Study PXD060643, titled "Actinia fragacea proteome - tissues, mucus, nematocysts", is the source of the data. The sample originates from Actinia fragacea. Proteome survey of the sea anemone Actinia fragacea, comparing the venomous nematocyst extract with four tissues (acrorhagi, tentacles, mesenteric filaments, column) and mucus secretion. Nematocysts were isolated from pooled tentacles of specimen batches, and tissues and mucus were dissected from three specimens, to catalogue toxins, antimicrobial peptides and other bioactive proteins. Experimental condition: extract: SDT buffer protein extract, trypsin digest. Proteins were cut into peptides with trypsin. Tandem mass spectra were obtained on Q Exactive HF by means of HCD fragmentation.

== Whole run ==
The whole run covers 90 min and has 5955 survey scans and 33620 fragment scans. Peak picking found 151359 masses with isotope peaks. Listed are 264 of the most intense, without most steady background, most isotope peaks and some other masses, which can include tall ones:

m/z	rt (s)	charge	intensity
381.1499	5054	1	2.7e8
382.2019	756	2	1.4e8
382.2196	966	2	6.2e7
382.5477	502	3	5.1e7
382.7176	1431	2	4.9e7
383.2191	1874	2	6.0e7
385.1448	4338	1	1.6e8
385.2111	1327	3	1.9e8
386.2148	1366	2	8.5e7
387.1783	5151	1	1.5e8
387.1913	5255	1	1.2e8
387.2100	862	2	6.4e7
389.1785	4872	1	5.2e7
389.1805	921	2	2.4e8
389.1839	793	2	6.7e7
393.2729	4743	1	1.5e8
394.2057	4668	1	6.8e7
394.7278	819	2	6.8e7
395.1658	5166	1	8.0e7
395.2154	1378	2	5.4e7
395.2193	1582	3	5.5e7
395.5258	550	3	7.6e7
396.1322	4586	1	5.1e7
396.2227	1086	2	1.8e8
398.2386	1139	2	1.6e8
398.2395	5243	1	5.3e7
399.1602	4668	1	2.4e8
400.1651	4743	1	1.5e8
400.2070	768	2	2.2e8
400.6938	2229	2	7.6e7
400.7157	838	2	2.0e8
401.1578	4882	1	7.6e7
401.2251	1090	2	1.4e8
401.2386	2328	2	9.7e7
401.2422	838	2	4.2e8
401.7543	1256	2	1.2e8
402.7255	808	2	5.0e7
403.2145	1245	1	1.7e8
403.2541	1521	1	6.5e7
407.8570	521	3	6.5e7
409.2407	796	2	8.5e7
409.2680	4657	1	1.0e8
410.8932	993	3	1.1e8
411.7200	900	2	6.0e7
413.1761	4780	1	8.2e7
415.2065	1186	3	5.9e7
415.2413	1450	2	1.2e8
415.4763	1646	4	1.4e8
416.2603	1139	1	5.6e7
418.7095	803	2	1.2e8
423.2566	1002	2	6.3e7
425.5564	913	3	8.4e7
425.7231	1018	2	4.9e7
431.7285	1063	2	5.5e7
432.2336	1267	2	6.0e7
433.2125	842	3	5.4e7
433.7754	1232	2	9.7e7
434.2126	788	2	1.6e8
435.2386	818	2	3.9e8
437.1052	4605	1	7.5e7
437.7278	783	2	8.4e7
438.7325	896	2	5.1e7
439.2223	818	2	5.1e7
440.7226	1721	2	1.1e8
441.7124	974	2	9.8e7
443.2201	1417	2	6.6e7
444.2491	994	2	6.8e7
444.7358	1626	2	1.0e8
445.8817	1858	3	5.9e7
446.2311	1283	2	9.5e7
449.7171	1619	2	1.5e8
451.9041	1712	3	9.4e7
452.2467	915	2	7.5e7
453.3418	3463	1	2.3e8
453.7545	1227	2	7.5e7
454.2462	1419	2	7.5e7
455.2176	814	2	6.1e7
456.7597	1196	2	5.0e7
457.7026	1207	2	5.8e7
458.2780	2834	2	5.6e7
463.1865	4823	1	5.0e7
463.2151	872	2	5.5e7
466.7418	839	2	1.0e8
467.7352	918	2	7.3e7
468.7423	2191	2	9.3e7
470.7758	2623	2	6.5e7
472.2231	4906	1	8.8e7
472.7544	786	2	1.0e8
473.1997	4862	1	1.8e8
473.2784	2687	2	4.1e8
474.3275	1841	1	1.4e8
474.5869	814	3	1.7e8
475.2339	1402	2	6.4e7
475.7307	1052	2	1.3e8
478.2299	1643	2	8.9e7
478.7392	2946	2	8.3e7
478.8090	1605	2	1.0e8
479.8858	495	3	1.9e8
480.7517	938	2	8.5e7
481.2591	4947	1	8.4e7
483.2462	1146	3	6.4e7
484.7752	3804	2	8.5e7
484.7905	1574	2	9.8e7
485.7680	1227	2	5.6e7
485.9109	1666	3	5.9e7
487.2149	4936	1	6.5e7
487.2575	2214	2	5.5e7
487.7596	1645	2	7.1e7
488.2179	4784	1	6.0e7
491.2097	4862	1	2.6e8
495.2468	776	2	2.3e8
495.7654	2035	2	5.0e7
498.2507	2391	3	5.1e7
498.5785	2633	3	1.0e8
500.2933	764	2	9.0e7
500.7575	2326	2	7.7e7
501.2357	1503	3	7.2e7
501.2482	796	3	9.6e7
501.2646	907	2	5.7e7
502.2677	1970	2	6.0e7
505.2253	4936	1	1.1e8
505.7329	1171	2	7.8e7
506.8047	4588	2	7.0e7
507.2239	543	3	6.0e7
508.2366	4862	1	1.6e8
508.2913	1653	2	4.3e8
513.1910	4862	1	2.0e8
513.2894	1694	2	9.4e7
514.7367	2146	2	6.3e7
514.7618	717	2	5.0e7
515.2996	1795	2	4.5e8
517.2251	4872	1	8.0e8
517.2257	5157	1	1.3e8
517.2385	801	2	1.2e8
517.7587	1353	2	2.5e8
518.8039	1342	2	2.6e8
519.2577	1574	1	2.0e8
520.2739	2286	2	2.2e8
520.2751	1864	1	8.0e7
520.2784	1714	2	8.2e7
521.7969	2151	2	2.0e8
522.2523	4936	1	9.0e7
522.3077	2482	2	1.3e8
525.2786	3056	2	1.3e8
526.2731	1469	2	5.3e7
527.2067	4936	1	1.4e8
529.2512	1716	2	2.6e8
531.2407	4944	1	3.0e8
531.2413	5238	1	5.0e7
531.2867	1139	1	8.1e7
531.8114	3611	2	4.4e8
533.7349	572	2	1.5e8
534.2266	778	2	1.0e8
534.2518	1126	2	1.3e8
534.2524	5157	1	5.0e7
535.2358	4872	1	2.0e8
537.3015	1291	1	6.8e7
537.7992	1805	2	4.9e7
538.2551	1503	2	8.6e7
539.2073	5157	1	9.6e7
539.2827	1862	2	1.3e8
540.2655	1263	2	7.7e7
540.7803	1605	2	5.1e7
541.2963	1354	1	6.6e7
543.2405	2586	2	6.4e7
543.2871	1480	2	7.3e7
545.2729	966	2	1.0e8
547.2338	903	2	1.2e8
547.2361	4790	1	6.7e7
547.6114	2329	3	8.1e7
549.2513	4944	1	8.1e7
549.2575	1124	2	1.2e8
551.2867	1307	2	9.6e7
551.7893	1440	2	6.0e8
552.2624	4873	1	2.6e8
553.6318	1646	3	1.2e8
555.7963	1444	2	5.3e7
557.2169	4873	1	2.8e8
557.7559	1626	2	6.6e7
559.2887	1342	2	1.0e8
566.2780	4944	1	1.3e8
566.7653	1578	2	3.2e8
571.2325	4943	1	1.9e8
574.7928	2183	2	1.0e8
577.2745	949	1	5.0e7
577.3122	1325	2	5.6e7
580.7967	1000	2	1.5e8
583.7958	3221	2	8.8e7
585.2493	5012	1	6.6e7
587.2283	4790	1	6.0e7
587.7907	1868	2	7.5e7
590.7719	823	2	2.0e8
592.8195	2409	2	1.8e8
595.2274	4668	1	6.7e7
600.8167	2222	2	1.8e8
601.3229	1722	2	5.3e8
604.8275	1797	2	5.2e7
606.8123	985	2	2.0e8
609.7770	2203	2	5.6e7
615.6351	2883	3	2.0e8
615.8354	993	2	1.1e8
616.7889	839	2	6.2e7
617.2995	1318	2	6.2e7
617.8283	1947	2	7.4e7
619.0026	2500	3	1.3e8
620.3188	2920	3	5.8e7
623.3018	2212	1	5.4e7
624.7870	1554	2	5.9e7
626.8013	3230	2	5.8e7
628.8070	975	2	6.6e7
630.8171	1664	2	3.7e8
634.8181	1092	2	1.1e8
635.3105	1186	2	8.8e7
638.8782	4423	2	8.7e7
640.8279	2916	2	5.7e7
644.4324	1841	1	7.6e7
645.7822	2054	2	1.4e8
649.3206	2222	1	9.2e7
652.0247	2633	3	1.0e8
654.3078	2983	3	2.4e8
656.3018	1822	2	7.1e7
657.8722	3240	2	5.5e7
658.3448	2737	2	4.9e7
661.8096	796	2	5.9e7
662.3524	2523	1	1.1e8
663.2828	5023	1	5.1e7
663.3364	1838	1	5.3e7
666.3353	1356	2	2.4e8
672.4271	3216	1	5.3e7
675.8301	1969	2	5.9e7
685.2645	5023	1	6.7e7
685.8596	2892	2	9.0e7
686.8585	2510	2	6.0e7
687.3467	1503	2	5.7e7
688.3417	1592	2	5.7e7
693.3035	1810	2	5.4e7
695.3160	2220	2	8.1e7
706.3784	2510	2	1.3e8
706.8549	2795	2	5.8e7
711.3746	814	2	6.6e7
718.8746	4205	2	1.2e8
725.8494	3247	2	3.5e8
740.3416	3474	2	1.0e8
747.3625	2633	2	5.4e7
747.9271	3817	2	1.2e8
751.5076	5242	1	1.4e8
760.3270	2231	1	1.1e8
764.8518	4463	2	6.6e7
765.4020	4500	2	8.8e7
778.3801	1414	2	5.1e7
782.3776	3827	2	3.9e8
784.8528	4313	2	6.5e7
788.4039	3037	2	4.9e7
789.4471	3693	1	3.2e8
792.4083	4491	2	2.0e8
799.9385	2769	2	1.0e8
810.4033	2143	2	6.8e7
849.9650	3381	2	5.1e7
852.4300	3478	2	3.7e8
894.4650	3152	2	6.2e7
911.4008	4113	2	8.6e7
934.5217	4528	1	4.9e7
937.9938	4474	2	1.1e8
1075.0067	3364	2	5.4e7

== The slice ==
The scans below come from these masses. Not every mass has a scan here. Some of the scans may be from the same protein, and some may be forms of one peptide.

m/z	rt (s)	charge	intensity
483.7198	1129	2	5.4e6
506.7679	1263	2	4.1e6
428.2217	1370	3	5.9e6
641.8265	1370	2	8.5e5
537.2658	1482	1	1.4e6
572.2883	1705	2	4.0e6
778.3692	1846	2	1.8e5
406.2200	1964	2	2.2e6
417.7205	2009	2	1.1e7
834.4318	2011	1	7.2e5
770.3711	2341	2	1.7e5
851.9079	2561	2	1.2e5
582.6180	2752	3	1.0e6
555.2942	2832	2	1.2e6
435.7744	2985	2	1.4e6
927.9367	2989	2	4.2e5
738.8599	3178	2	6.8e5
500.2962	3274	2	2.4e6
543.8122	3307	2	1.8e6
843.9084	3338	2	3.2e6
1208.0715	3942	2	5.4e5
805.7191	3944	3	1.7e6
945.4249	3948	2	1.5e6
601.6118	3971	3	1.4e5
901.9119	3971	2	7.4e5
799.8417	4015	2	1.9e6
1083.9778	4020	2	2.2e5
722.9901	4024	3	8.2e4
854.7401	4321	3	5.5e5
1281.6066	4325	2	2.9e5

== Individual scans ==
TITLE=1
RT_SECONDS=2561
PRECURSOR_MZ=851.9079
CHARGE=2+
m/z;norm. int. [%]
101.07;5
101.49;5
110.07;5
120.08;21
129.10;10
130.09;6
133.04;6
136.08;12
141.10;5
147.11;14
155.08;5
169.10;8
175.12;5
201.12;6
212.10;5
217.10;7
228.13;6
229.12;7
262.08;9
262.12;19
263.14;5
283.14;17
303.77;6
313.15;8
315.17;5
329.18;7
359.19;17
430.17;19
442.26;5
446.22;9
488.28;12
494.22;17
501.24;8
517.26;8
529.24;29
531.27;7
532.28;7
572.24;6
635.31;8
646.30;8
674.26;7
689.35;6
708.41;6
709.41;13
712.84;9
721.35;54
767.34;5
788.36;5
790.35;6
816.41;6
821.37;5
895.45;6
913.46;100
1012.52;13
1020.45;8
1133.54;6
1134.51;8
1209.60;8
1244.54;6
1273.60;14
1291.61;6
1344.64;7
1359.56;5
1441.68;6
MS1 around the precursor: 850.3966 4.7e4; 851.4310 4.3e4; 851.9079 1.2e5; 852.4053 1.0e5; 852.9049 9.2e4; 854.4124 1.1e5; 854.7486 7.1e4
Peak assignments: y1 (147.11); y3 (359.19); y4 (446.22); y5 (517.26); y6 (646.30); y8 (816.41); y9 (913.46); y10 (1012.52); y12 (1273.60); y14 2+ (721.35); b2 (262.12); b7 (790.35); b13 (1344.64); b14 (1441.68); y1-H2O (129.10); y1-NH3 (130.09); y9-H2O (895.45); y12-CH4SO (1209.60); y14-CH4SO 2+ (689.35); y14-NH3 2+ (712.84); b6-NH3 (674.26); internal-PA-CO (141.10); internal-PG (155.08); internal-PA (169.10); internal-NP (212.10); internal-NM[Oxidation] (262.08); internal-NPA (283.14); internal-PANM[Oxidation] (430.17); internal-PANM[Oxidation]V (529.24); F immonium (120.08)
ID: FNPANM[Oxidation]VPGIEASPDK (confidence 99%)

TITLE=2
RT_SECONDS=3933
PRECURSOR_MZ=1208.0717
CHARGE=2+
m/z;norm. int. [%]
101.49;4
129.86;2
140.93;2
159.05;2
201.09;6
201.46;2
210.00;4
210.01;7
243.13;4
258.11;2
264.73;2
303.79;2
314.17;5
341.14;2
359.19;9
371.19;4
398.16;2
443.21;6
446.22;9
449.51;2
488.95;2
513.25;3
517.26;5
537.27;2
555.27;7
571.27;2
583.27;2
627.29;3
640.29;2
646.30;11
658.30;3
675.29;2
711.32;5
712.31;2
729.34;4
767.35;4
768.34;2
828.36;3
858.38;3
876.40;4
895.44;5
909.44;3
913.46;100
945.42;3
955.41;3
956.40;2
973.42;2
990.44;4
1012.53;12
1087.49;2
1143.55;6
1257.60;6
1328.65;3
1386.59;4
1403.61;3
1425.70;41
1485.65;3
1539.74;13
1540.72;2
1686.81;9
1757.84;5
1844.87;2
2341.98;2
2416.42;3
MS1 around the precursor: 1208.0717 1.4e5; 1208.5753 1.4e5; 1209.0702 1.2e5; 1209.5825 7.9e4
Relative to scan 1, this peptide measures about 712.33 Da heavier. Shared peaks include scan 1's y3, y4, y5, y6, y9 and y10.
Peak assignments: y3 (359.19); y4 (446.22); y5 (517.26); y6 (646.30); y9 (913.46); y10 (1012.53); y11 (1143.55); y12 (1257.60); y13 (1328.65); y14 (1425.70); y15 (1539.74); y16 (1686.81); y17 (1757.84); y18 (1844.87); b2 (201.09); b3 (314.17); b4 (443.21); b5 (571.27); b6 (658.30); b7 (729.34); b8 (876.40); b9 (990.44); b13 (1403.61); y9-H2O (895.44); b6-H2O (640.29); b7-H2O (711.32); b7-NH3 (712.31); b8-H2O (858.38); b9-NH3 (973.42); b13-NH3 (1386.59); b14-NH3 (1485.65); internal-EI (243.13); internal-EQ (258.11); internal-IEQ (371.19); internal-PANMV (513.25); internal-PGIEAS (555.27)
ID: AEIEQSAFNPANMVPGIEASPDK (confidence 99%)

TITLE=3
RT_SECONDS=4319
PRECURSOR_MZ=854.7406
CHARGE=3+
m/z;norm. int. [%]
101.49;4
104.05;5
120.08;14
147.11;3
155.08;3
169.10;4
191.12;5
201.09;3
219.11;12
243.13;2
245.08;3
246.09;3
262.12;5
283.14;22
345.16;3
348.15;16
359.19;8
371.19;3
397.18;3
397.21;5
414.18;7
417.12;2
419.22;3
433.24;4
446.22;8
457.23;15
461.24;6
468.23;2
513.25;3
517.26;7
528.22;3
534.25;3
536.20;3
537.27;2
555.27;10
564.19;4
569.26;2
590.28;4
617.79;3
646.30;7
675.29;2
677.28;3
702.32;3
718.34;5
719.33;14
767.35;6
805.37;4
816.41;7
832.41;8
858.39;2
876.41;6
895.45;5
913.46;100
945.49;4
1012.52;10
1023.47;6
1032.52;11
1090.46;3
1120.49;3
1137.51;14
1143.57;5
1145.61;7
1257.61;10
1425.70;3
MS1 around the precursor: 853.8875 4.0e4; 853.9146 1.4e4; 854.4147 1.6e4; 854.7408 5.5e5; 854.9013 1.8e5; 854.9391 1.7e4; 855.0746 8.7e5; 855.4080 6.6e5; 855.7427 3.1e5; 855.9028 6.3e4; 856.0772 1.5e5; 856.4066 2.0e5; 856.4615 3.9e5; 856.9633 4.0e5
Relative to scan 2, the neutral mass is about 147.07 Da heavier. Shared peaks include that scan's y4, y5, y6, y9, y10, y11, y12 and y14. Shifted by that mass: scan 2's b2 to 348.15 (b3 here), b3 to 461.24 (b4 here), b4 to 590.28 (b5 here), b5 to 718.34 (b6 here), b6 to 805.37 (b7 here).
Peak assignments: y1 (147.11); y3 (359.19); y4 (446.22); y5 (517.26); y6 (646.30); y8 (816.41); y9 (913.46); y9 2+ (457.23); y10 (1012.52); y11 (1143.57); y12 (1257.61); y14 (1425.70); b2 (219.11); b3 (348.15); b4 (461.24); b5 (590.28); b6 (718.34); b7 (805.37); b8 (876.41); b9 (1023.47); b10 (1137.51); y7-H2O 2+ (371.19); y9-H2O (895.45); b8-H2O (858.39); b10-NH3 (1120.49); a2 (191.12); a4 (433.24); internal-PG (155.08); internal-PA (169.10); internal-AE (201.09); internal-EI (243.13); internal-NM (246.09); internal-FN (262.12); internal-NPA (283.14); internal-NMV (345.16); internal-NPAN (397.18); internal-PGIE (397.21); internal-PANM (414.18); internal-PANMV (513.25); internal-PGIEAS (555.27); M immonium (104.05); F immonium (120.08)
ID: FAEIEQSAFNPANMVPGIEASPDK (confidence 99%)

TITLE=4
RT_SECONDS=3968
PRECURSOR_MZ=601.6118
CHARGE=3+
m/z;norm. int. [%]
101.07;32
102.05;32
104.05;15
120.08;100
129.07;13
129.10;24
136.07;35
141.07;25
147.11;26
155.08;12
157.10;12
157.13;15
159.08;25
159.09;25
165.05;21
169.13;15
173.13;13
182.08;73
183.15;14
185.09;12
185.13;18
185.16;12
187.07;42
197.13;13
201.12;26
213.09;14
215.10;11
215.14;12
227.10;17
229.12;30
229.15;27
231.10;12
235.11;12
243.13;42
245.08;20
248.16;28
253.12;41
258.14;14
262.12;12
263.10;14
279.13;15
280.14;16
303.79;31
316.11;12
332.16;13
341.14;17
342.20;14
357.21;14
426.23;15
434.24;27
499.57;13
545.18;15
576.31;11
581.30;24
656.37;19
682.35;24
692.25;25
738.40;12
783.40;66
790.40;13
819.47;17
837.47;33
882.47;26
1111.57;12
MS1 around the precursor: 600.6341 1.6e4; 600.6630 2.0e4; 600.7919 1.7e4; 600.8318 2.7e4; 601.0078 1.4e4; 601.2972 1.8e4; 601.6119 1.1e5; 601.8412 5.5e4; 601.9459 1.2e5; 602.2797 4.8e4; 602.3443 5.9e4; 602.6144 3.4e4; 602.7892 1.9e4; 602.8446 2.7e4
Peak assignments: y1 (147.11); y2 (248.16); y3 (434.24); y4 (581.30); y5 (682.35); y6 (783.40); y7 (882.47); y9 (1111.57); b2 (187.07); b3 (316.11); b5 (545.18); b6 (692.25); y1-H2O (129.10); a2 (159.08); Q immonium (101.07); E immonium (102.05); F immonium (120.08); W immonium (159.09)
ID: ADEDNFTQVTTFWTK (confidence 99%)

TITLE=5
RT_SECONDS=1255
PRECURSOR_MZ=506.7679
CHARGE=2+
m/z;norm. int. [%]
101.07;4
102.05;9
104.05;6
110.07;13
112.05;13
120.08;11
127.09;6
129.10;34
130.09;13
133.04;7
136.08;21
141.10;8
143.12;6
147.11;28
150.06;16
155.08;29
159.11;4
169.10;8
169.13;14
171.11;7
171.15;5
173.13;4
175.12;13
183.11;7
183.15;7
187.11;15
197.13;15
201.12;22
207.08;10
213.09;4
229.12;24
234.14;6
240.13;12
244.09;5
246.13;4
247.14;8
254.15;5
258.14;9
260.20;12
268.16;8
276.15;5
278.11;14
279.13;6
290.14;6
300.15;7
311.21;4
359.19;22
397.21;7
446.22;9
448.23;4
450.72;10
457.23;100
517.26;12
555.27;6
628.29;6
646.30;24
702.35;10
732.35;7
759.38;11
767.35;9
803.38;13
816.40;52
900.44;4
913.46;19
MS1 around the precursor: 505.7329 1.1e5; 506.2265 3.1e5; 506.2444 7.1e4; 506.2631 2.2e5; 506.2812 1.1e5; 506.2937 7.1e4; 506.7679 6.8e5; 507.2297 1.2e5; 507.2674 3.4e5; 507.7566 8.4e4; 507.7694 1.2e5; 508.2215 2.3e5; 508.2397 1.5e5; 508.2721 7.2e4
Compared with scan 2, this peptide measures about 1402.61 Da lighter. Recurring here: that scan's y3, y4, y5, y6 and y9.
Peak assignments: y1 (147.11); y3 (359.19); y4 (446.22); y5 (517.26); y6 (646.30); y7 (759.38); y8 (816.40); y9 (913.46); y9 2+ (457.23); b2 (197.13); b3 (254.15); y1-H2O (129.10); y1-NH3 (130.09); y6-H2O (628.29); y9-H2O 2+ (448.23); a2 (169.13); internal-PG-CO (127.09); internal-GI-CO (143.12); internal-PG (155.08); internal-GI (171.11); internal-PD (213.09); internal-PGI (268.16); internal-GIE (300.15); internal-PGIE (397.21); internal-PGIEAS (555.27); E immonium (102.05)
ID: VPGIEASPDK (confidence 99%)

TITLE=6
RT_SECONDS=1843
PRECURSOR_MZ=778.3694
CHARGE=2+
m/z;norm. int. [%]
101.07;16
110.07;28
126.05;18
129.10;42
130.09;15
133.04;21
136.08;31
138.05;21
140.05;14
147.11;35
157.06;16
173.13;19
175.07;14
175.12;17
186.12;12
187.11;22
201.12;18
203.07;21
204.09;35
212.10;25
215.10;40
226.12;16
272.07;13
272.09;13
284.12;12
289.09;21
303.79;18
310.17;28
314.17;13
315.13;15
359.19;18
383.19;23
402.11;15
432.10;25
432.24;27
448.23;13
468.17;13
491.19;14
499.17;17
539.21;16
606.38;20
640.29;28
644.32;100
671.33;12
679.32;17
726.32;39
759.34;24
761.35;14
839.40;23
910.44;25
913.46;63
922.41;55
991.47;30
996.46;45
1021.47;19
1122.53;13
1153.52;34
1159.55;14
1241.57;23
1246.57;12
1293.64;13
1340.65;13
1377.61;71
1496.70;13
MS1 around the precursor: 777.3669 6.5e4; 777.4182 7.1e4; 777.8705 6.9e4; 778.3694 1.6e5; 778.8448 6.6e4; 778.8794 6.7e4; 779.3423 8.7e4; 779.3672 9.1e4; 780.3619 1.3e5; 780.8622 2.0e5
Relative to scan 1, the neutral mass is about 147.08 Da lighter. Shared peaks include scan 1's y1, y3 and y9.
Peak assignments: y1 (147.11); y3 (359.19); y9 (913.46); y11 (1159.55); b2 (212.10); b9 (910.44); y1-H2O (129.10); y1-NH3 (130.09); y9-H2O 2+ (448.23); b10-H2O (1021.47)
ID: NPANM[Oxidation]VPGIEASPDK (confidence 50%) or anything else (confidence 50%)

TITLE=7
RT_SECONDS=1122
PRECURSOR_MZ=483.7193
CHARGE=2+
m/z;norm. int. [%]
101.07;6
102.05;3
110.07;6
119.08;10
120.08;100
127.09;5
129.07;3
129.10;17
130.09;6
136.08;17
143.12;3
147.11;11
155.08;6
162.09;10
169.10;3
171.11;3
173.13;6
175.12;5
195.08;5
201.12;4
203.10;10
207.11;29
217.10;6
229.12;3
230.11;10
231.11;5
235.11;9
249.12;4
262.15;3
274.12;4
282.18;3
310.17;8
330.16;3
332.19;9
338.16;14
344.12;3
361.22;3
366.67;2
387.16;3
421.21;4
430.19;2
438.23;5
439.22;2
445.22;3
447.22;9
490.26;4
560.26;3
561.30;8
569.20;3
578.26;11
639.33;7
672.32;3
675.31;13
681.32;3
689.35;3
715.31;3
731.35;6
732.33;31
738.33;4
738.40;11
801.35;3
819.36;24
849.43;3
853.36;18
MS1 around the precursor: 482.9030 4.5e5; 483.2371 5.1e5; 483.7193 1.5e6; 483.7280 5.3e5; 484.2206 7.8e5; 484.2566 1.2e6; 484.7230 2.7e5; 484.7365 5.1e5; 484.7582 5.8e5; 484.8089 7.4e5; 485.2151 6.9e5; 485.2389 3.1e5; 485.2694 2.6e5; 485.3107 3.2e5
Peak assignments: y1 (147.11); y3 (332.19); y4 (447.22); y5 (578.26); y6 (675.31); y6 2+ (338.16); y7 (732.33); y7 2+ (366.67); y8 (819.36); b2 (235.11); y1-H2O (129.10); y1-NH3 (130.09); y2-NH3 (201.12); y4-NH3 (430.19); y7-NH3 (715.31); y8-H2O (801.35); b2-H2O (217.10); b3-H2O (274.12); a2 (207.11); internal-GP-CO (127.09); internal-GP (155.08); internal-PMD (344.12); F immonium (120.08)
ID: FSGPMDNAK (confidence 99%)

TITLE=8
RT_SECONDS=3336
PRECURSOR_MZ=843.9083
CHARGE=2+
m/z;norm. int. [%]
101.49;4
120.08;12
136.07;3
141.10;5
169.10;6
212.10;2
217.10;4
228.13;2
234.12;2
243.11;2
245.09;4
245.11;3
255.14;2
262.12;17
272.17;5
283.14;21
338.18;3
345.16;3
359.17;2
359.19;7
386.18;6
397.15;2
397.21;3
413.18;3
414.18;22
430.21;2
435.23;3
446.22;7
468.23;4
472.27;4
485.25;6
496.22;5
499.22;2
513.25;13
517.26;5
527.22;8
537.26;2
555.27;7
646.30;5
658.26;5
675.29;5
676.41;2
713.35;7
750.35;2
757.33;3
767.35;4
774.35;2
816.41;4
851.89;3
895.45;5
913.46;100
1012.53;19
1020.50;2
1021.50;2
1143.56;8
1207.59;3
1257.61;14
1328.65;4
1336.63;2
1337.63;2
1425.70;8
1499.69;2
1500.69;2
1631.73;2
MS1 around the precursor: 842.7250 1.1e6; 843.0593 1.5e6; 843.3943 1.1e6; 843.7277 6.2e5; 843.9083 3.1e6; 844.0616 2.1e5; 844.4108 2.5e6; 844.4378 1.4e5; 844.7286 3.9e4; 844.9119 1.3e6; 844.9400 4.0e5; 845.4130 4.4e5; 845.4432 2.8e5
Against scan 1, this peptide measures about 16.00 Da lighter. The peaks in common include that scan's b2, y3, y4, y5, y6, y8, y9 and y10. Shifted by that mass, divided by the ion's charge: scan 1's b7 to 774.35, y12 to 1257.61, y14 2+ to 713.35.
Peak assignments: y3 (359.19); y4 (446.22); y5 (517.26); y6 (646.30); y8 (816.41); y9 (913.46); y10 (1012.53); y11 (1143.56); y12 (1257.61); y14 2+ (713.35); b2 (262.12); b3 (359.17); b4 (430.21); b6 (675.29); b7 (774.35); y2-NH3 (245.11); y9-H2O (895.45); b2-NH3 (245.09); b4-NH3 (413.18); b5-NH3 (527.22); b6-NH3 (658.26); b7-NH3 (757.33); a2 (234.12); internal-PA-CO (141.10); internal-PA (169.10); internal-NP (212.10); internal-NPA (283.14); internal-NMV (345.16); internal-PGIE (397.21); internal-PANM (414.18); internal-PANMV (513.25); internal-PGIEAS (555.27); F immonium (120.08)
ID: FNPANMVPGIEASPDK (confidence 99%)

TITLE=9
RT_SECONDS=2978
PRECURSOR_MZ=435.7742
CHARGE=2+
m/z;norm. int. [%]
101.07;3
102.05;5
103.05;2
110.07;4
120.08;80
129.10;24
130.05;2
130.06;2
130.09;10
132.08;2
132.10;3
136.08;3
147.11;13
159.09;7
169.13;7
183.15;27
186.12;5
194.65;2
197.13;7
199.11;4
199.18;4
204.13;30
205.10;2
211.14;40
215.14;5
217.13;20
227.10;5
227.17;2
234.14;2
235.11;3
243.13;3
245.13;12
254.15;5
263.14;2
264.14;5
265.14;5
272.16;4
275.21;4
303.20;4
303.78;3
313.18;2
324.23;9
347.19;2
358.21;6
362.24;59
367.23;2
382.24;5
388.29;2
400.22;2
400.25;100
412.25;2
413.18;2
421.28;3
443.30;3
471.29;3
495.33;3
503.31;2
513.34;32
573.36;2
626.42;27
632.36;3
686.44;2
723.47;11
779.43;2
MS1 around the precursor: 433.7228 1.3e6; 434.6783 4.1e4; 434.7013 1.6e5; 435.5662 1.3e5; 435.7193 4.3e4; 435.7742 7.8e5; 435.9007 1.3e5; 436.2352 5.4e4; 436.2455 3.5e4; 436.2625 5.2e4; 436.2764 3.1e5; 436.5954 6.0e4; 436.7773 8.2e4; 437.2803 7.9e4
Peak assignments: y1 (147.11); y2 (204.13); y3 (303.20); y4 (400.25); y5 (513.34); y6 (626.42); y7 (723.47); y7 2+ (362.24); b2 (245.13); b3 (358.21); b4 (471.29); y1-H2O (129.10); y1-NH3 (130.09); y2-H2O (186.12); y4-H2O (382.24); a2 (217.13); a4 (443.30); internal-PV-CO (169.13); internal-PL-CO (183.15); internal-PV (197.13); internal-LI-CO (199.18); internal-PL (211.14); internal-LI (227.17); internal-PVG (254.15); internal-PLI (324.23); internal-IPVG (367.23); internal-PLIP (421.28); F immonium (120.08)
ID: FPLIPVGK (confidence 99%)

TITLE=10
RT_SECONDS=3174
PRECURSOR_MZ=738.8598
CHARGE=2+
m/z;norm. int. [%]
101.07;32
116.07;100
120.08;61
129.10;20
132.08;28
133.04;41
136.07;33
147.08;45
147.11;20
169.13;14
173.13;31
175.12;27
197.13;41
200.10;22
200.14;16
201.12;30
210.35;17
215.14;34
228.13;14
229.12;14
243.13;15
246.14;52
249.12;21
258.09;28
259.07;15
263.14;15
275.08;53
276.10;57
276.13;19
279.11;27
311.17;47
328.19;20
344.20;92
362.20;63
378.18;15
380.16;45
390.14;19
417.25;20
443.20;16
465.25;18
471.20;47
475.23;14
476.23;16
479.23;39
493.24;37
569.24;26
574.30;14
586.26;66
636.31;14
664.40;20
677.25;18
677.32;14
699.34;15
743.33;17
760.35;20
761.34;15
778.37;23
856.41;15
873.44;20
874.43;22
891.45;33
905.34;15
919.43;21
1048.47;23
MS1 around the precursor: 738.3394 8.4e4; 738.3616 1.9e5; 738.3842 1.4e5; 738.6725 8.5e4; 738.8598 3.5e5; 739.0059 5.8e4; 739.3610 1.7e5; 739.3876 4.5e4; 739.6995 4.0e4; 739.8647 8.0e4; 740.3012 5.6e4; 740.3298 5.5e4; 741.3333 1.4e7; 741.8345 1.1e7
Peak assignments: y1 (116.07); y2 (276.10); y3 (390.14); y5 (586.26); y6 (699.34); b7 (778.37); b8 (891.45); y2-H2O (258.09); y4-H2O (471.20); y5-NH3 (569.24); b7-H2O (760.35); b7-NH3 (761.34); b8-H2O (873.44); b8-NH3 (874.43); internal-PVN (311.17); Q immonium (101.07); C(cam) immonium (133.04); Y immonium (136.07)
ID: LGTNYTQLPVNC[Carbamidomethyl]P (confidence 90%)

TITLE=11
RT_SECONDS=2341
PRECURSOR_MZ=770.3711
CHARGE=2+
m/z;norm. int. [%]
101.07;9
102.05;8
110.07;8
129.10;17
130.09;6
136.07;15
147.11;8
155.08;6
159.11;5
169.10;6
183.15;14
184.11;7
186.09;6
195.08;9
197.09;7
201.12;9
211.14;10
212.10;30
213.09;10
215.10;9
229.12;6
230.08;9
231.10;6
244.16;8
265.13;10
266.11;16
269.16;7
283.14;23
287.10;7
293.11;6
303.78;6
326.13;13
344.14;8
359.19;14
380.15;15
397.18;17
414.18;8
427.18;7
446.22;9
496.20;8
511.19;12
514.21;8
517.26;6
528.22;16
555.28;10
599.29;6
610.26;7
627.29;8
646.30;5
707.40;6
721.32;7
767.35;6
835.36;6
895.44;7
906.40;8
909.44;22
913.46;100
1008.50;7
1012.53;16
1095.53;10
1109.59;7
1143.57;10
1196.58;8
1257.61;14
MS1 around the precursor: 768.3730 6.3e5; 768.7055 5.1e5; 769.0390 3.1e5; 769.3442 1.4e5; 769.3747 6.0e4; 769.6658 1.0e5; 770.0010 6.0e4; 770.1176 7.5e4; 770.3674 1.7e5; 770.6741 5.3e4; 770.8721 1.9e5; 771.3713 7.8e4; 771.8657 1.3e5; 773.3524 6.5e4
Against scan 8, this peptide measures about 147.07 Da lighter. Recurring here: that scan's y3, y4, y5, y6, y9, y10, y11 and y12. Moved by the same mass: scan 8's b4 to 283.14 (b3 here), b6 to 528.22 (b5 here), b7 to 627.29 (b6 here).
Peak assignments: y1 (147.11); y3 (359.19); y4 (446.22); y5 (517.26); y6 (646.30); y9 (913.46); y10 (1012.53); y11 (1143.57); y12 (1257.61); b2 (212.10); b3 (283.14); b4 (397.18); b5 (528.22); b6 (627.29); y1-H2O (129.10); y1-NH3 (130.09); y9-H2O (895.44); b2-NH3 (195.08); b3-H2O (265.13); b3-NH3 (266.11); b4-NH3 (380.15); b5-NH3 (511.19); b6-NH3 (610.26); a2 (184.11); a6 (599.29); internal-PG (155.08); internal-PA (169.10); internal-AN (186.09); internal-PD (213.09); internal-PANM (414.18); internal-PGIEAS (555.28); E immonium (102.05)
ID: NPANMVPGIEASPDK (confidence 99%)

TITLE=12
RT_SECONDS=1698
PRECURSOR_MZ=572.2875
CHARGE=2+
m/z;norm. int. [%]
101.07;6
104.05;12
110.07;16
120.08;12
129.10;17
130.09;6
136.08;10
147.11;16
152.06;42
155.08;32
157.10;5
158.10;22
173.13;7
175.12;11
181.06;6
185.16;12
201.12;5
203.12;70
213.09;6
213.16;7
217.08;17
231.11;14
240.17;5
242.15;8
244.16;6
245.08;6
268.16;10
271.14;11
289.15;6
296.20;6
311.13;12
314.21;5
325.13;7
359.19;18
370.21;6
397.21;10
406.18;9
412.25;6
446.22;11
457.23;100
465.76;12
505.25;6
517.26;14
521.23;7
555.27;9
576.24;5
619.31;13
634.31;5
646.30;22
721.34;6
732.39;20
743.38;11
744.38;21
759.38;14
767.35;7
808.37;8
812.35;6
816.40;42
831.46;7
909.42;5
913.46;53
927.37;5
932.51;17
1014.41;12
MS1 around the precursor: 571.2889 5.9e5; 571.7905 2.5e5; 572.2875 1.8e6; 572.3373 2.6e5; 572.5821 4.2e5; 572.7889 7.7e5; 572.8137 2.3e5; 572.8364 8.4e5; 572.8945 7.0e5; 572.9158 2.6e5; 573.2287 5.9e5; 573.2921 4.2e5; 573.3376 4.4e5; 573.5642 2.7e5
Compared with scan 5, the neutral mass is about 131.04 Da heavier. The peaks in common include that scan's y3, y4, y5, y6, y7, y8, y9 and y9 2+.
Peak assignments: y1 (147.11); y3 (359.19); y4 (446.22); y5 (517.26); y6 (646.30); y7 (759.38); y8 (816.40); y9 (913.46); y9 2+ (457.23); b2 (231.11); y1-H2O (129.10); y1-NH3 (130.09); a2 (203.12); internal-PG (155.08); internal-PD (213.09); internal-PGI (268.16); internal-PGIE (397.21); internal-PGIEAS (555.27); M immonium (104.05)
ID: MVPGIEASPDK (confidence 99%)

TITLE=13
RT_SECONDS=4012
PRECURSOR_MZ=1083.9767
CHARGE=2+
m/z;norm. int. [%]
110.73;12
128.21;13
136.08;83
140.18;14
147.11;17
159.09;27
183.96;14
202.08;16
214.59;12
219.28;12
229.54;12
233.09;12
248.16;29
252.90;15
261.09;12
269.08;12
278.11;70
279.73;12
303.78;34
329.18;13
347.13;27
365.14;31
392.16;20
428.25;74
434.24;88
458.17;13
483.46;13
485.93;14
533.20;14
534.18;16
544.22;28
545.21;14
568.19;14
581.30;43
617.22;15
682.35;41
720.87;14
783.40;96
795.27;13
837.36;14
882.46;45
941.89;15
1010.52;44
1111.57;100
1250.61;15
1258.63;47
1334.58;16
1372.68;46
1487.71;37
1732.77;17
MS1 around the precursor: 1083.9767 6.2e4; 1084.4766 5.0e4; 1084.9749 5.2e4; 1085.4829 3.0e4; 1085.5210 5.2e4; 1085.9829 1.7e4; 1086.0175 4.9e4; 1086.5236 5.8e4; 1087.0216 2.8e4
Relative to scan 4, this peptide measures about 364.13 Da heavier. Shared peaks include scan 4's y1, y2, y3, y4, y5, y6, y7 and y9.
Peak assignments: y1 (147.11); y2 (248.16); y3 (434.24); y4 (581.30); y5 (682.35); y6 (783.40); y7 (882.46); y8 (1010.52); y9 (1111.57); y10 (1258.63); y11 (1372.68); y12 (1487.71); b2 (278.11); b3 (365.14); b7 (795.27); b2-NH3 (261.09); b3-H2O (347.13); b5-H2O (533.20); b5-NH3 (534.18); internal-NS (202.08); internal-TQV (329.18); Y immonium (136.08); W immonium (159.09)
ID: YNSADEDNFTQVTTFWTK (confidence 99%)

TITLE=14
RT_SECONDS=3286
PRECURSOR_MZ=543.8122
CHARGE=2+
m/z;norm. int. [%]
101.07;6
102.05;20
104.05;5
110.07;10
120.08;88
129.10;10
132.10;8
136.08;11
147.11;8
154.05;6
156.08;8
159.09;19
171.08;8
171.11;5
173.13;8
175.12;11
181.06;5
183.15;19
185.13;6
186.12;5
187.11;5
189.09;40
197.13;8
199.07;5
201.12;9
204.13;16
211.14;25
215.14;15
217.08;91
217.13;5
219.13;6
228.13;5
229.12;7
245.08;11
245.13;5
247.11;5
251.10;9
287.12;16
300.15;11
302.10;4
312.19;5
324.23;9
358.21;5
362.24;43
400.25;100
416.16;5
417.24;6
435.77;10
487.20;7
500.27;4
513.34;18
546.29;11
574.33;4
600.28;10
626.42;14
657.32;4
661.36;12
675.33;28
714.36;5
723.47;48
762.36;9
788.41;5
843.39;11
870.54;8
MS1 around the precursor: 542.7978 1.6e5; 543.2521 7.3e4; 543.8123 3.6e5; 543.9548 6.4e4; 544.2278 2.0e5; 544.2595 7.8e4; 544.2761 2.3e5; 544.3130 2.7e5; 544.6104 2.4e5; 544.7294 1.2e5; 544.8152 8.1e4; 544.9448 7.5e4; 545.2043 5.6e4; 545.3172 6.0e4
Compared with scan 9, this peptide measures about 216.08 Da heavier. The peaks in common include scan 9's y1, y2, y4, y5, y6, y7 and y7 2+.
Peak assignments: y1 (147.11); y2 (204.13); y4 (400.25); y5 (513.34); y6 (626.42); y7 (723.47); y7 2+ (362.24); y8 (870.54); y8 2+ (435.77); b2 (217.08); y1-H2O (129.10); y2-H2O (186.12); y2-NH3 (187.11); b2-H2O (199.07); a2 (189.09); internal-PL-CO (183.15); internal-PV (197.13); internal-PL (211.14); internal-FP-CO (217.13); internal-FP (245.13); internal-PLI (324.23); internal-FPL (358.21); E immonium (102.05); F immonium (120.08)
ID: SEFPLIPVGK (confidence 99%)

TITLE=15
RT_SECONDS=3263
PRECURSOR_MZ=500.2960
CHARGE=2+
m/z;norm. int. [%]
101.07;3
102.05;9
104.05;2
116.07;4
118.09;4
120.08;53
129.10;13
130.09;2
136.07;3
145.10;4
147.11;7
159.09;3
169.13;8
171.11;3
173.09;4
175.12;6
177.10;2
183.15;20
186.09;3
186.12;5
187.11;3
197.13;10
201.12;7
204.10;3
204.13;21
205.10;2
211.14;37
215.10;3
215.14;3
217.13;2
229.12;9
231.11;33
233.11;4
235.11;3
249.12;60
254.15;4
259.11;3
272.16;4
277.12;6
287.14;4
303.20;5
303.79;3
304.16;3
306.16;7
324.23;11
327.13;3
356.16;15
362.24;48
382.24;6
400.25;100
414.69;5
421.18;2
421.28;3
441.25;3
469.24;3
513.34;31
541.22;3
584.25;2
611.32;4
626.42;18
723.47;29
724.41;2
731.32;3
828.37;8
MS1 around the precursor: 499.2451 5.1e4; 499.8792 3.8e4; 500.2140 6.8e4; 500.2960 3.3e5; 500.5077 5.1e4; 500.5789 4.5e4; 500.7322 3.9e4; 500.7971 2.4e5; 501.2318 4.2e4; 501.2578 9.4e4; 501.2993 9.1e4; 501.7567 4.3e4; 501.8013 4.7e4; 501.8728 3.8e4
Against scan 14, the neutral mass is about 87.03 Da lighter. The peaks in common include that scan's y1, y2, y4, y5, y6, y7 and y7 2+.
Peak assignments: y1 (147.11); y2 (204.13); y3 (303.20); y4 (400.25); y5 (513.34); y6 (626.42); y7 (723.47); y7 2+ (362.24); b2 (277.12); y1-H2O (129.10); y1-NH3 (130.09); y2-H2O (186.12); y2-NH3 (187.11); y4-H2O (382.24); b2-H2O (259.11); b3-H2O (356.16); b4-H2O (469.24); a1 (102.05); a2 (249.12); internal-PV-CO (169.13); internal-PL-CO (183.15); internal-PV (197.13); internal-PL (211.14); internal-PVG (254.15); internal-PLI (324.23); internal-PLIP (421.28); F immonium (120.08)
ID: EFPLIPVGK (confidence 99%)

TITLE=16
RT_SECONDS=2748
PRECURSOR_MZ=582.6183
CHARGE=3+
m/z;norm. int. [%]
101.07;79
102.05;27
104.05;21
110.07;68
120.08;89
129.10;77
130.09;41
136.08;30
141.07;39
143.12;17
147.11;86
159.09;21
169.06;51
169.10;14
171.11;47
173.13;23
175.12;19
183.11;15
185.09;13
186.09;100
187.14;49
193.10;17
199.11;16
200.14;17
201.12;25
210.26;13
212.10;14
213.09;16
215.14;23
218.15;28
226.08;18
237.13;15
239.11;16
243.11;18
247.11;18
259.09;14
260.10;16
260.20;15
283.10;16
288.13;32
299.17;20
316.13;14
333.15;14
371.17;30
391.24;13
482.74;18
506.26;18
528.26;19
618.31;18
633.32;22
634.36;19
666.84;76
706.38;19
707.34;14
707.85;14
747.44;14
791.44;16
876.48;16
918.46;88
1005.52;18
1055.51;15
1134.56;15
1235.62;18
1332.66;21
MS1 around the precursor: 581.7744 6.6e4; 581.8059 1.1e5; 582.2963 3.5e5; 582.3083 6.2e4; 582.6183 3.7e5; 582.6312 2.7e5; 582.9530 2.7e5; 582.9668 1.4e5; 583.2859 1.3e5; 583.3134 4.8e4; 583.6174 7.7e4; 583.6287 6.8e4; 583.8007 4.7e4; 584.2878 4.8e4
Peak assignments: y1 (147.11); y2 (218.15); y7 (706.38); y9 (918.46); y10 (1055.51); y10 2+ (528.26); y13 2+ (707.34); b2 (186.09); b3 (333.15); y1-H2O (129.10); y1-NH3 (130.09); y2-H2O (200.14); y2-NH3 (201.12); y12-NH3 2+ (633.32); b2-NH3 (169.06); b3-NH3 (316.13); Q immonium (101.07); M immonium (104.05); H immonium (110.07); F immonium (120.08); y13 2+ 13C (707.85)
ID: ANFMQVHPDFGNGIAK (confidence 90%)

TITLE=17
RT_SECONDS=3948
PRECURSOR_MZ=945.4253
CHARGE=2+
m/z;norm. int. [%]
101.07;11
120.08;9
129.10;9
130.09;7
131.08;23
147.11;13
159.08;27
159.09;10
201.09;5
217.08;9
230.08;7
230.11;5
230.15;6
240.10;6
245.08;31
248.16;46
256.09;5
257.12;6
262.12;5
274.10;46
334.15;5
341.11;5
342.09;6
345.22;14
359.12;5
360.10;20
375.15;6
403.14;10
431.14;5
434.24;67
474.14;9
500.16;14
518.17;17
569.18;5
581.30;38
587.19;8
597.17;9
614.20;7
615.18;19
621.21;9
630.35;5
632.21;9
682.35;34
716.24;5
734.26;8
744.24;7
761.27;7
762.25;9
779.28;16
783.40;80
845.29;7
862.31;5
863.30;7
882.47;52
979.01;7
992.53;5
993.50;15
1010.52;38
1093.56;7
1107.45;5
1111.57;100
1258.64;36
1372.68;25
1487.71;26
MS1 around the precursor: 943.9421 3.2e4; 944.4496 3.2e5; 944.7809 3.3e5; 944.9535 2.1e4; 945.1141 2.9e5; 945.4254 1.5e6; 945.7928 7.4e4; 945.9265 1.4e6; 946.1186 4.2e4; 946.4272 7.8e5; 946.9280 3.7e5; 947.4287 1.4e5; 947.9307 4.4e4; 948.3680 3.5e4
Relative to scan 4, this peptide measures about 87.02 Da heavier. The peaks in common include scan 4's y1, y2, y3, y4, y5, y6, y7 and y9. Moved by the same mass: that scan's b3 to 403.14 (b4 here), b5 to 632.21 (b6 here), b6 to 779.28 (b7 here).
Peak assignments: y1 (147.11); y2 (248.16); y3 (434.24); y4 (581.30); y5 (682.35); y6 (783.40); y7 (882.47); y8 (1010.52); y9 (1111.57); y10 (1258.64); y11 (1372.68); y12 (1487.71); b2 (159.08); b3 (274.10); b4 (403.14); b5 (518.17); b6 (632.21); b7 (779.28); b10 (1107.45); y1-H2O (129.10); y1-NH3 (130.09); y2-H2O (230.15); y8-NH3 (993.50); y9-H2O (1093.56); b3-H2O (256.09); b5-H2O (500.16); b6-H2O (614.20); b6-NH3 (615.18); b7-H2O (761.27); b7-NH3 (762.25); b8-H2O (862.31); b8-NH3 (863.30); a2 (131.08); a4 (375.15); internal-DE-CO (217.08); internal-DN (230.08); internal-TQ (230.11); internal-DE (245.08); internal-NF (262.12); internal-FW (334.15); internal-EDN-H2O (341.11); internal-DED-H2O (342.09); internal-EDN (359.12); internal-DED (360.10); internal-ADED (431.14); internal-DEDN (474.14); Q immonium (101.07); F immonium (120.08); W immonium (159.09)
ID: SADEDNFTQVTTFWTK (confidence 99%)

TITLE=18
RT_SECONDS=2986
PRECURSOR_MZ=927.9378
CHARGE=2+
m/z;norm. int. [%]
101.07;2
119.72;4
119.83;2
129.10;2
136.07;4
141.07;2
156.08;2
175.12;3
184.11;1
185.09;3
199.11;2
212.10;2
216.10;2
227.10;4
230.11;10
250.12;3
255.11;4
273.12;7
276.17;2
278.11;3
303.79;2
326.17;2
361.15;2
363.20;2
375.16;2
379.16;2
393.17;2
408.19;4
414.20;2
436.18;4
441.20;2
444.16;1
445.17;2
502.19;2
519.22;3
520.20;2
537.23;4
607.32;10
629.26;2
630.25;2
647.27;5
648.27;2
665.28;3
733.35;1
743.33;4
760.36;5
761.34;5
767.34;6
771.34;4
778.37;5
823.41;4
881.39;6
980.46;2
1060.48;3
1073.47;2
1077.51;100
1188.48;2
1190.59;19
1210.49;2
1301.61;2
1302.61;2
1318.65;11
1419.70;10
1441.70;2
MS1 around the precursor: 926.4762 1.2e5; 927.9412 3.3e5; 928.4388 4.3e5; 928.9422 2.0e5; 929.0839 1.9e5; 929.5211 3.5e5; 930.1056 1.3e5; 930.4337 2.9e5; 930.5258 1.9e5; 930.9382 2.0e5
Peak assignments: y1 (175.12); y2 (276.17); y3 (363.20); y5 (607.32); y6 (767.34); y7 (881.39); y8 (980.46); y9 (1077.51); y10 (1190.59); y11 (1318.65); y12 (1419.70); b3 (273.12); b4 (436.18); b5 (537.23); b6 (665.28); b7 (778.37); y9-NH3 (1060.48); b2-H2O (141.07); b3-H2O (255.11); b5-H2O (519.22); b5-NH3 (520.20); b6-H2O (647.27); b7-H2O (760.36); b7-NH3 (761.34); a4 (408.19); internal-TQ-H2O (212.10); internal-TN (216.10); internal-TQ (230.11); internal-NY-CO (250.12); internal-NY (278.11); internal-TNY-H2O (361.15); internal-YTQ-H2O (375.16); internal-TNY (379.16); internal-YTQ (393.17); Q immonium (101.07); Y immonium (136.07)
ID: GTNYTQLPVNC[Carbamidomethyl]PFSTR (confidence 99%)

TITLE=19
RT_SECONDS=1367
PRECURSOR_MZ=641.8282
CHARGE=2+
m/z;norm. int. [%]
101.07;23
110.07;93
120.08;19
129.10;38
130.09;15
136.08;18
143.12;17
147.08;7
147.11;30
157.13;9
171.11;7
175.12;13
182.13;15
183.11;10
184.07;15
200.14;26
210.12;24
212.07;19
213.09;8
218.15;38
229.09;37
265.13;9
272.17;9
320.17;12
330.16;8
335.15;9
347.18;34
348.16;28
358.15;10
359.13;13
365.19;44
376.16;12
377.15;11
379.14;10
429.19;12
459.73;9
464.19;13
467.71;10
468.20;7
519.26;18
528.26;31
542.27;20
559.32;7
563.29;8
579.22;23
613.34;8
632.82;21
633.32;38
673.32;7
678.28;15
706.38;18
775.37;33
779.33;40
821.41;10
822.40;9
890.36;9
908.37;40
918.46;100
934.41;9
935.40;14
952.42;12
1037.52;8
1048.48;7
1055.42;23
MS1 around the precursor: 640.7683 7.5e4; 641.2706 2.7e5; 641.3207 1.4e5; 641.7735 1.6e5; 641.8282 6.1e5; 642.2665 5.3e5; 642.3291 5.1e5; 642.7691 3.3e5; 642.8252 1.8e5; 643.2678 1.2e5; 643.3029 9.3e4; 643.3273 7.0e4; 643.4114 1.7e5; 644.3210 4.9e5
Compared with scan 16, the neutral mass is about 463.19 Da lighter. Shared peaks include scan 16's y1, y2, y7, y9 and y10 2+.
Peak assignments: y1 (147.11); y2 (218.15); y6 (559.32); y7 (706.38); y8 (821.41); y9 (918.46); y9 2+ (459.73); y10 2+ (528.26); b3 (365.19); b9 (952.42); y1-H2O (129.10); y1-NH3 (130.09); y10-H2O (1037.52); y10-H2O 2+ (519.26); b2-H2O (210.12); b3-H2O (347.18); b3-NH3 (348.16); b9-H2O (934.41); b9-NH3 (935.40); b9-H2O 2+ (467.71); b9-NH3 2+ (468.20); b10-NH3 (1048.48); a1 (101.07); a2 (200.14); parent-H2O 2+ (632.82); parent-NH3 2+ (633.32); internal-GI-CO (143.12); internal-GI (171.11); internal-PD (213.09); internal-GNG (229.09); internal-FGNG (376.16); H immonium (110.07); F immonium (120.08)
ID: QVHPDFGNGIAK (confidence 99%)

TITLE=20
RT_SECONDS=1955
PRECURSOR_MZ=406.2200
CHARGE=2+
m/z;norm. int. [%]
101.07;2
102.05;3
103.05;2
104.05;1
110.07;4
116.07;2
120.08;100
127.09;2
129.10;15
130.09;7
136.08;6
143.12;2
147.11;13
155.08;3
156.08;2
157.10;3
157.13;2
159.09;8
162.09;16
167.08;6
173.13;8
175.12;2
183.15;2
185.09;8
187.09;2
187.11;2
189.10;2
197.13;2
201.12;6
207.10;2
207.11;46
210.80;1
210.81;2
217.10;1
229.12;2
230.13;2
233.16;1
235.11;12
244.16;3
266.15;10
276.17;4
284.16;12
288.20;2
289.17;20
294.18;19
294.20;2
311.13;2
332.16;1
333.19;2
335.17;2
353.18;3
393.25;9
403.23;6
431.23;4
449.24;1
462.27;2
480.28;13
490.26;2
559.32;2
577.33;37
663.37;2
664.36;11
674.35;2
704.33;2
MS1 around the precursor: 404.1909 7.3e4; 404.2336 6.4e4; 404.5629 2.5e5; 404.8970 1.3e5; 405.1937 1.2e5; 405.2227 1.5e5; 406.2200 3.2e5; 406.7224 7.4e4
Peak assignments: y1 (147.11); y2 (294.18); y3 (393.25); y4 (480.28); y5 (577.33); y5 2+ (289.17); y6 (664.36); b2 (235.11); b3 (332.16); y1-H2O (129.10); y1-NH3 (130.09); y2-H2O (276.17); y4-H2O (462.27); y5-H2O (559.32); b2-H2O (217.10); a2 (207.11); internal-SP-CO (157.10); internal-SP-H2O (167.08); internal-SP (185.09); internal-SV (187.11); internal-PSV-H2O (266.15); internal-PSV (284.16); internal-PSVF (431.23); F immonium (120.08)
ID: FSPSVFK (confidence 99%)

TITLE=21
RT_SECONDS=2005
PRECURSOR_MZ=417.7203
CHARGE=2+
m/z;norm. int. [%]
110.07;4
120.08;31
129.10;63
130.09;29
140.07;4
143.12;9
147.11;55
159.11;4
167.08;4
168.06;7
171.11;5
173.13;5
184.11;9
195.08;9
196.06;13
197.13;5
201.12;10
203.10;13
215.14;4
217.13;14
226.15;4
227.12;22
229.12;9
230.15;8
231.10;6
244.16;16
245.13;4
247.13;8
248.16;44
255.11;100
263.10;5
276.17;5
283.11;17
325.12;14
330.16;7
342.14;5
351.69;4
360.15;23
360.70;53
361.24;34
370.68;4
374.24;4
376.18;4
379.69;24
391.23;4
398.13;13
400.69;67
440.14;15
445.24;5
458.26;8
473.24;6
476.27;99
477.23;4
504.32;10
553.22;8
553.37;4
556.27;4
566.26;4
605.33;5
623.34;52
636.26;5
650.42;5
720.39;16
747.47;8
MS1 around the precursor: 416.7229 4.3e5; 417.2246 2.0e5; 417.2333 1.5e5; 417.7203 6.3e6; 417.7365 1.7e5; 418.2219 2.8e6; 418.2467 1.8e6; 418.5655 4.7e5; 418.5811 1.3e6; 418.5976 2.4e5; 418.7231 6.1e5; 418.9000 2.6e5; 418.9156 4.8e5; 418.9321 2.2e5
Peak assignments: y1 (147.11); y2 (248.16); y3 (361.24); y4 (476.27); y5 (623.34); y6 (720.39); y6 2+ (360.70); y1-H2O (129.10); y1-NH3 (130.09); y2-H2O (230.15); y4-H2O (458.26); y5-H2O (605.33); y6-H2O 2+ (351.69); b2-NH3 (195.08); b3-NH3 (342.14); a2 (184.11); internal-LT-H2O (197.13); internal-DL-CO (201.12); internal-LT (215.14); internal-PF-CO (217.13); internal-DL (229.12); internal-PF (245.13); internal-FD (263.10); internal-DLT (330.16); internal-PFD (360.15); internal-FDL (376.18); internal-PFDL (473.24); internal-FDLT (477.23); F immonium (120.08)
ID: NPFDLTK (confidence 99%)

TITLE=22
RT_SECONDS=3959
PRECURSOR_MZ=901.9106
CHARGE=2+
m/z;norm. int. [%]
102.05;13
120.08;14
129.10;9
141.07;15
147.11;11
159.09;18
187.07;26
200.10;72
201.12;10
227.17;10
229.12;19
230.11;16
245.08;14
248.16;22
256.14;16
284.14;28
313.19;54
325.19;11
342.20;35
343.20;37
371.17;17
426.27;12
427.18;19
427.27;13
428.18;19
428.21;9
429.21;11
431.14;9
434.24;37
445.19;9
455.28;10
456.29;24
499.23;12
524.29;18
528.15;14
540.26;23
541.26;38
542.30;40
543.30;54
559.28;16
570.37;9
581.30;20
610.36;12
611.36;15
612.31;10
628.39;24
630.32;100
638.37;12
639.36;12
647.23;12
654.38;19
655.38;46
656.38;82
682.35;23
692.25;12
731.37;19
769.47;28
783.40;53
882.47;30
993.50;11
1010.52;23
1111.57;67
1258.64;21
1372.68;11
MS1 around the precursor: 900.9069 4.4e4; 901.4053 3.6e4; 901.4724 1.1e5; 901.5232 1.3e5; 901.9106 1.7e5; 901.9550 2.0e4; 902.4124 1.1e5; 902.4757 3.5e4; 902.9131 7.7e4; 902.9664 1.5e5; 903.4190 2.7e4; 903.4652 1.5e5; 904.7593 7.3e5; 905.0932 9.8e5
The same neutral mass as scan 4, in a different charge state and at about the same time. Recurring here: scan 4's y1, y2, y3, y4, y5, y6, y7 and y9.
Peak assignments: y1 (147.11); y2 (248.16); y3 (434.24); y4 (581.30); y5 (682.35); y6 (783.40); y7 (882.47); y8 (1010.52); y9 (1111.57); y10 (1258.64); y11 (1372.68); b2 (187.07); b4 (431.14); b6 (692.25); y1-H2O (129.10); y8-NH3 (993.50); b5-NH3 (528.15); E immonium (102.05); F immonium (120.08); W immonium (159.09)
ID: ADEDNFTQVTTFWTK (confidence 99%)

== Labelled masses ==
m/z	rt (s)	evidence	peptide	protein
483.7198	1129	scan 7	FSGPMDNAK	Catalase (A0A6P8IFP3)
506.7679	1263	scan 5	VPGIEASPDK	Catalase (A0A6P8IFP3)
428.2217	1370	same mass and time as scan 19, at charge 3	QVHPDFGNGIAK	Catalase (A0A6P8IFP3)
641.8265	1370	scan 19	QVHPDFGNGIAK	Catalase (A0A6P8IFP3)
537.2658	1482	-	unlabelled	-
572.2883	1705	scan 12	MVPGIEASPDK	Catalase (A0A6P8IFP3)
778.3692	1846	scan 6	NPANM[Oxidation]VPGIEASPDK (uncertain)	Catalase (A0A6P8IFP3), if the peptide is right
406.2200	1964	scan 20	FSPSVFK	Catalase (A0A6P8IFP3)
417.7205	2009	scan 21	NPFDLTK	Catalase (A0A6P8IFP3)
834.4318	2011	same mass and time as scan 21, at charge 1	NPFDLTK	Catalase (A0A6P8IFP3)
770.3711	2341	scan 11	NPANMVPGIEASPDK	Catalase (A0A6P8IFP3)
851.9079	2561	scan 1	FNPANM[Oxidation]VPGIEASPDK	Catalase (A0A6P8IFP3)
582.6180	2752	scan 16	ANFMQVHPDFGNGIAK	Catalase (A0A6P8IFP3)
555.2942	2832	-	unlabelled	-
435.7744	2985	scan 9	FPLIPVGK	Catalase (A0A6P8IFP3)
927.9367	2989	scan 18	GTNYTQLPVNC[Carbamidomethyl]PFSTR	Catalase (A0A6P8IFP3)
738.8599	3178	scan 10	LGTNYTQLPVNC[Carbamidomethyl]P	Catalase (A0A6P8IFP3)
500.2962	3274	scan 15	EFPLIPVGK	Catalase (A0A6P8IFP3)
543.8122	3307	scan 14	SEFPLIPVGK	Catalase (A0A6P8IFP3)
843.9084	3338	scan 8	FNPANMVPGIEASPDK	Catalase (A0A6P8IFP3)
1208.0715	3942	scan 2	AEIEQSAFNPANMVPGIEASPDK	Catalase (A0A6P8IFP3)
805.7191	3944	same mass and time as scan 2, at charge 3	AEIEQSAFNPANMVPGIEASPDK	Catalase (A0A6P8IFP3)
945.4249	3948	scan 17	SADEDNFTQVTTFWTK	Catalase (A0A6P8IFP3)
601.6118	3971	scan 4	ADEDNFTQVTTFWTK	Catalase (A0A6P8IFP3)
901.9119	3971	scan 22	ADEDNFTQVTTFWTK	Catalase (A0A6P8IFP3)
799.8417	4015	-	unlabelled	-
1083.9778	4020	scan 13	YNSADEDNFTQVTTFWTK	Catalase (A0A6P8IFP3)
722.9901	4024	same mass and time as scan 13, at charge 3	YNSADEDNFTQVTTFWTK	Catalase (A0A6P8IFP3)
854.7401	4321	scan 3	FAEIEQSAFNPANMVPGIEASPDK	Catalase (A0A6P8IFP3)
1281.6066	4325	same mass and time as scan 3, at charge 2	FAEIEQSAFNPANMVPGIEASPDK	Catalase (A0A6P8IFP3)

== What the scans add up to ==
- Scans 1, 2, 3, 4, 5, 7, 8, 9, 10, 11, 12, 13, 14, 15, 16, 17, 18, 19, 20, 21 and 22: 19 peptides of Catalase (LOC116300772, A0A6P8IFP3, Actinia tenebrosa). These scans cover residues 292-298, 303-312, 323-346, 363-379, 405-420, 428-445 and 476-491 of its 509 residues. Scan 6 may belong here too.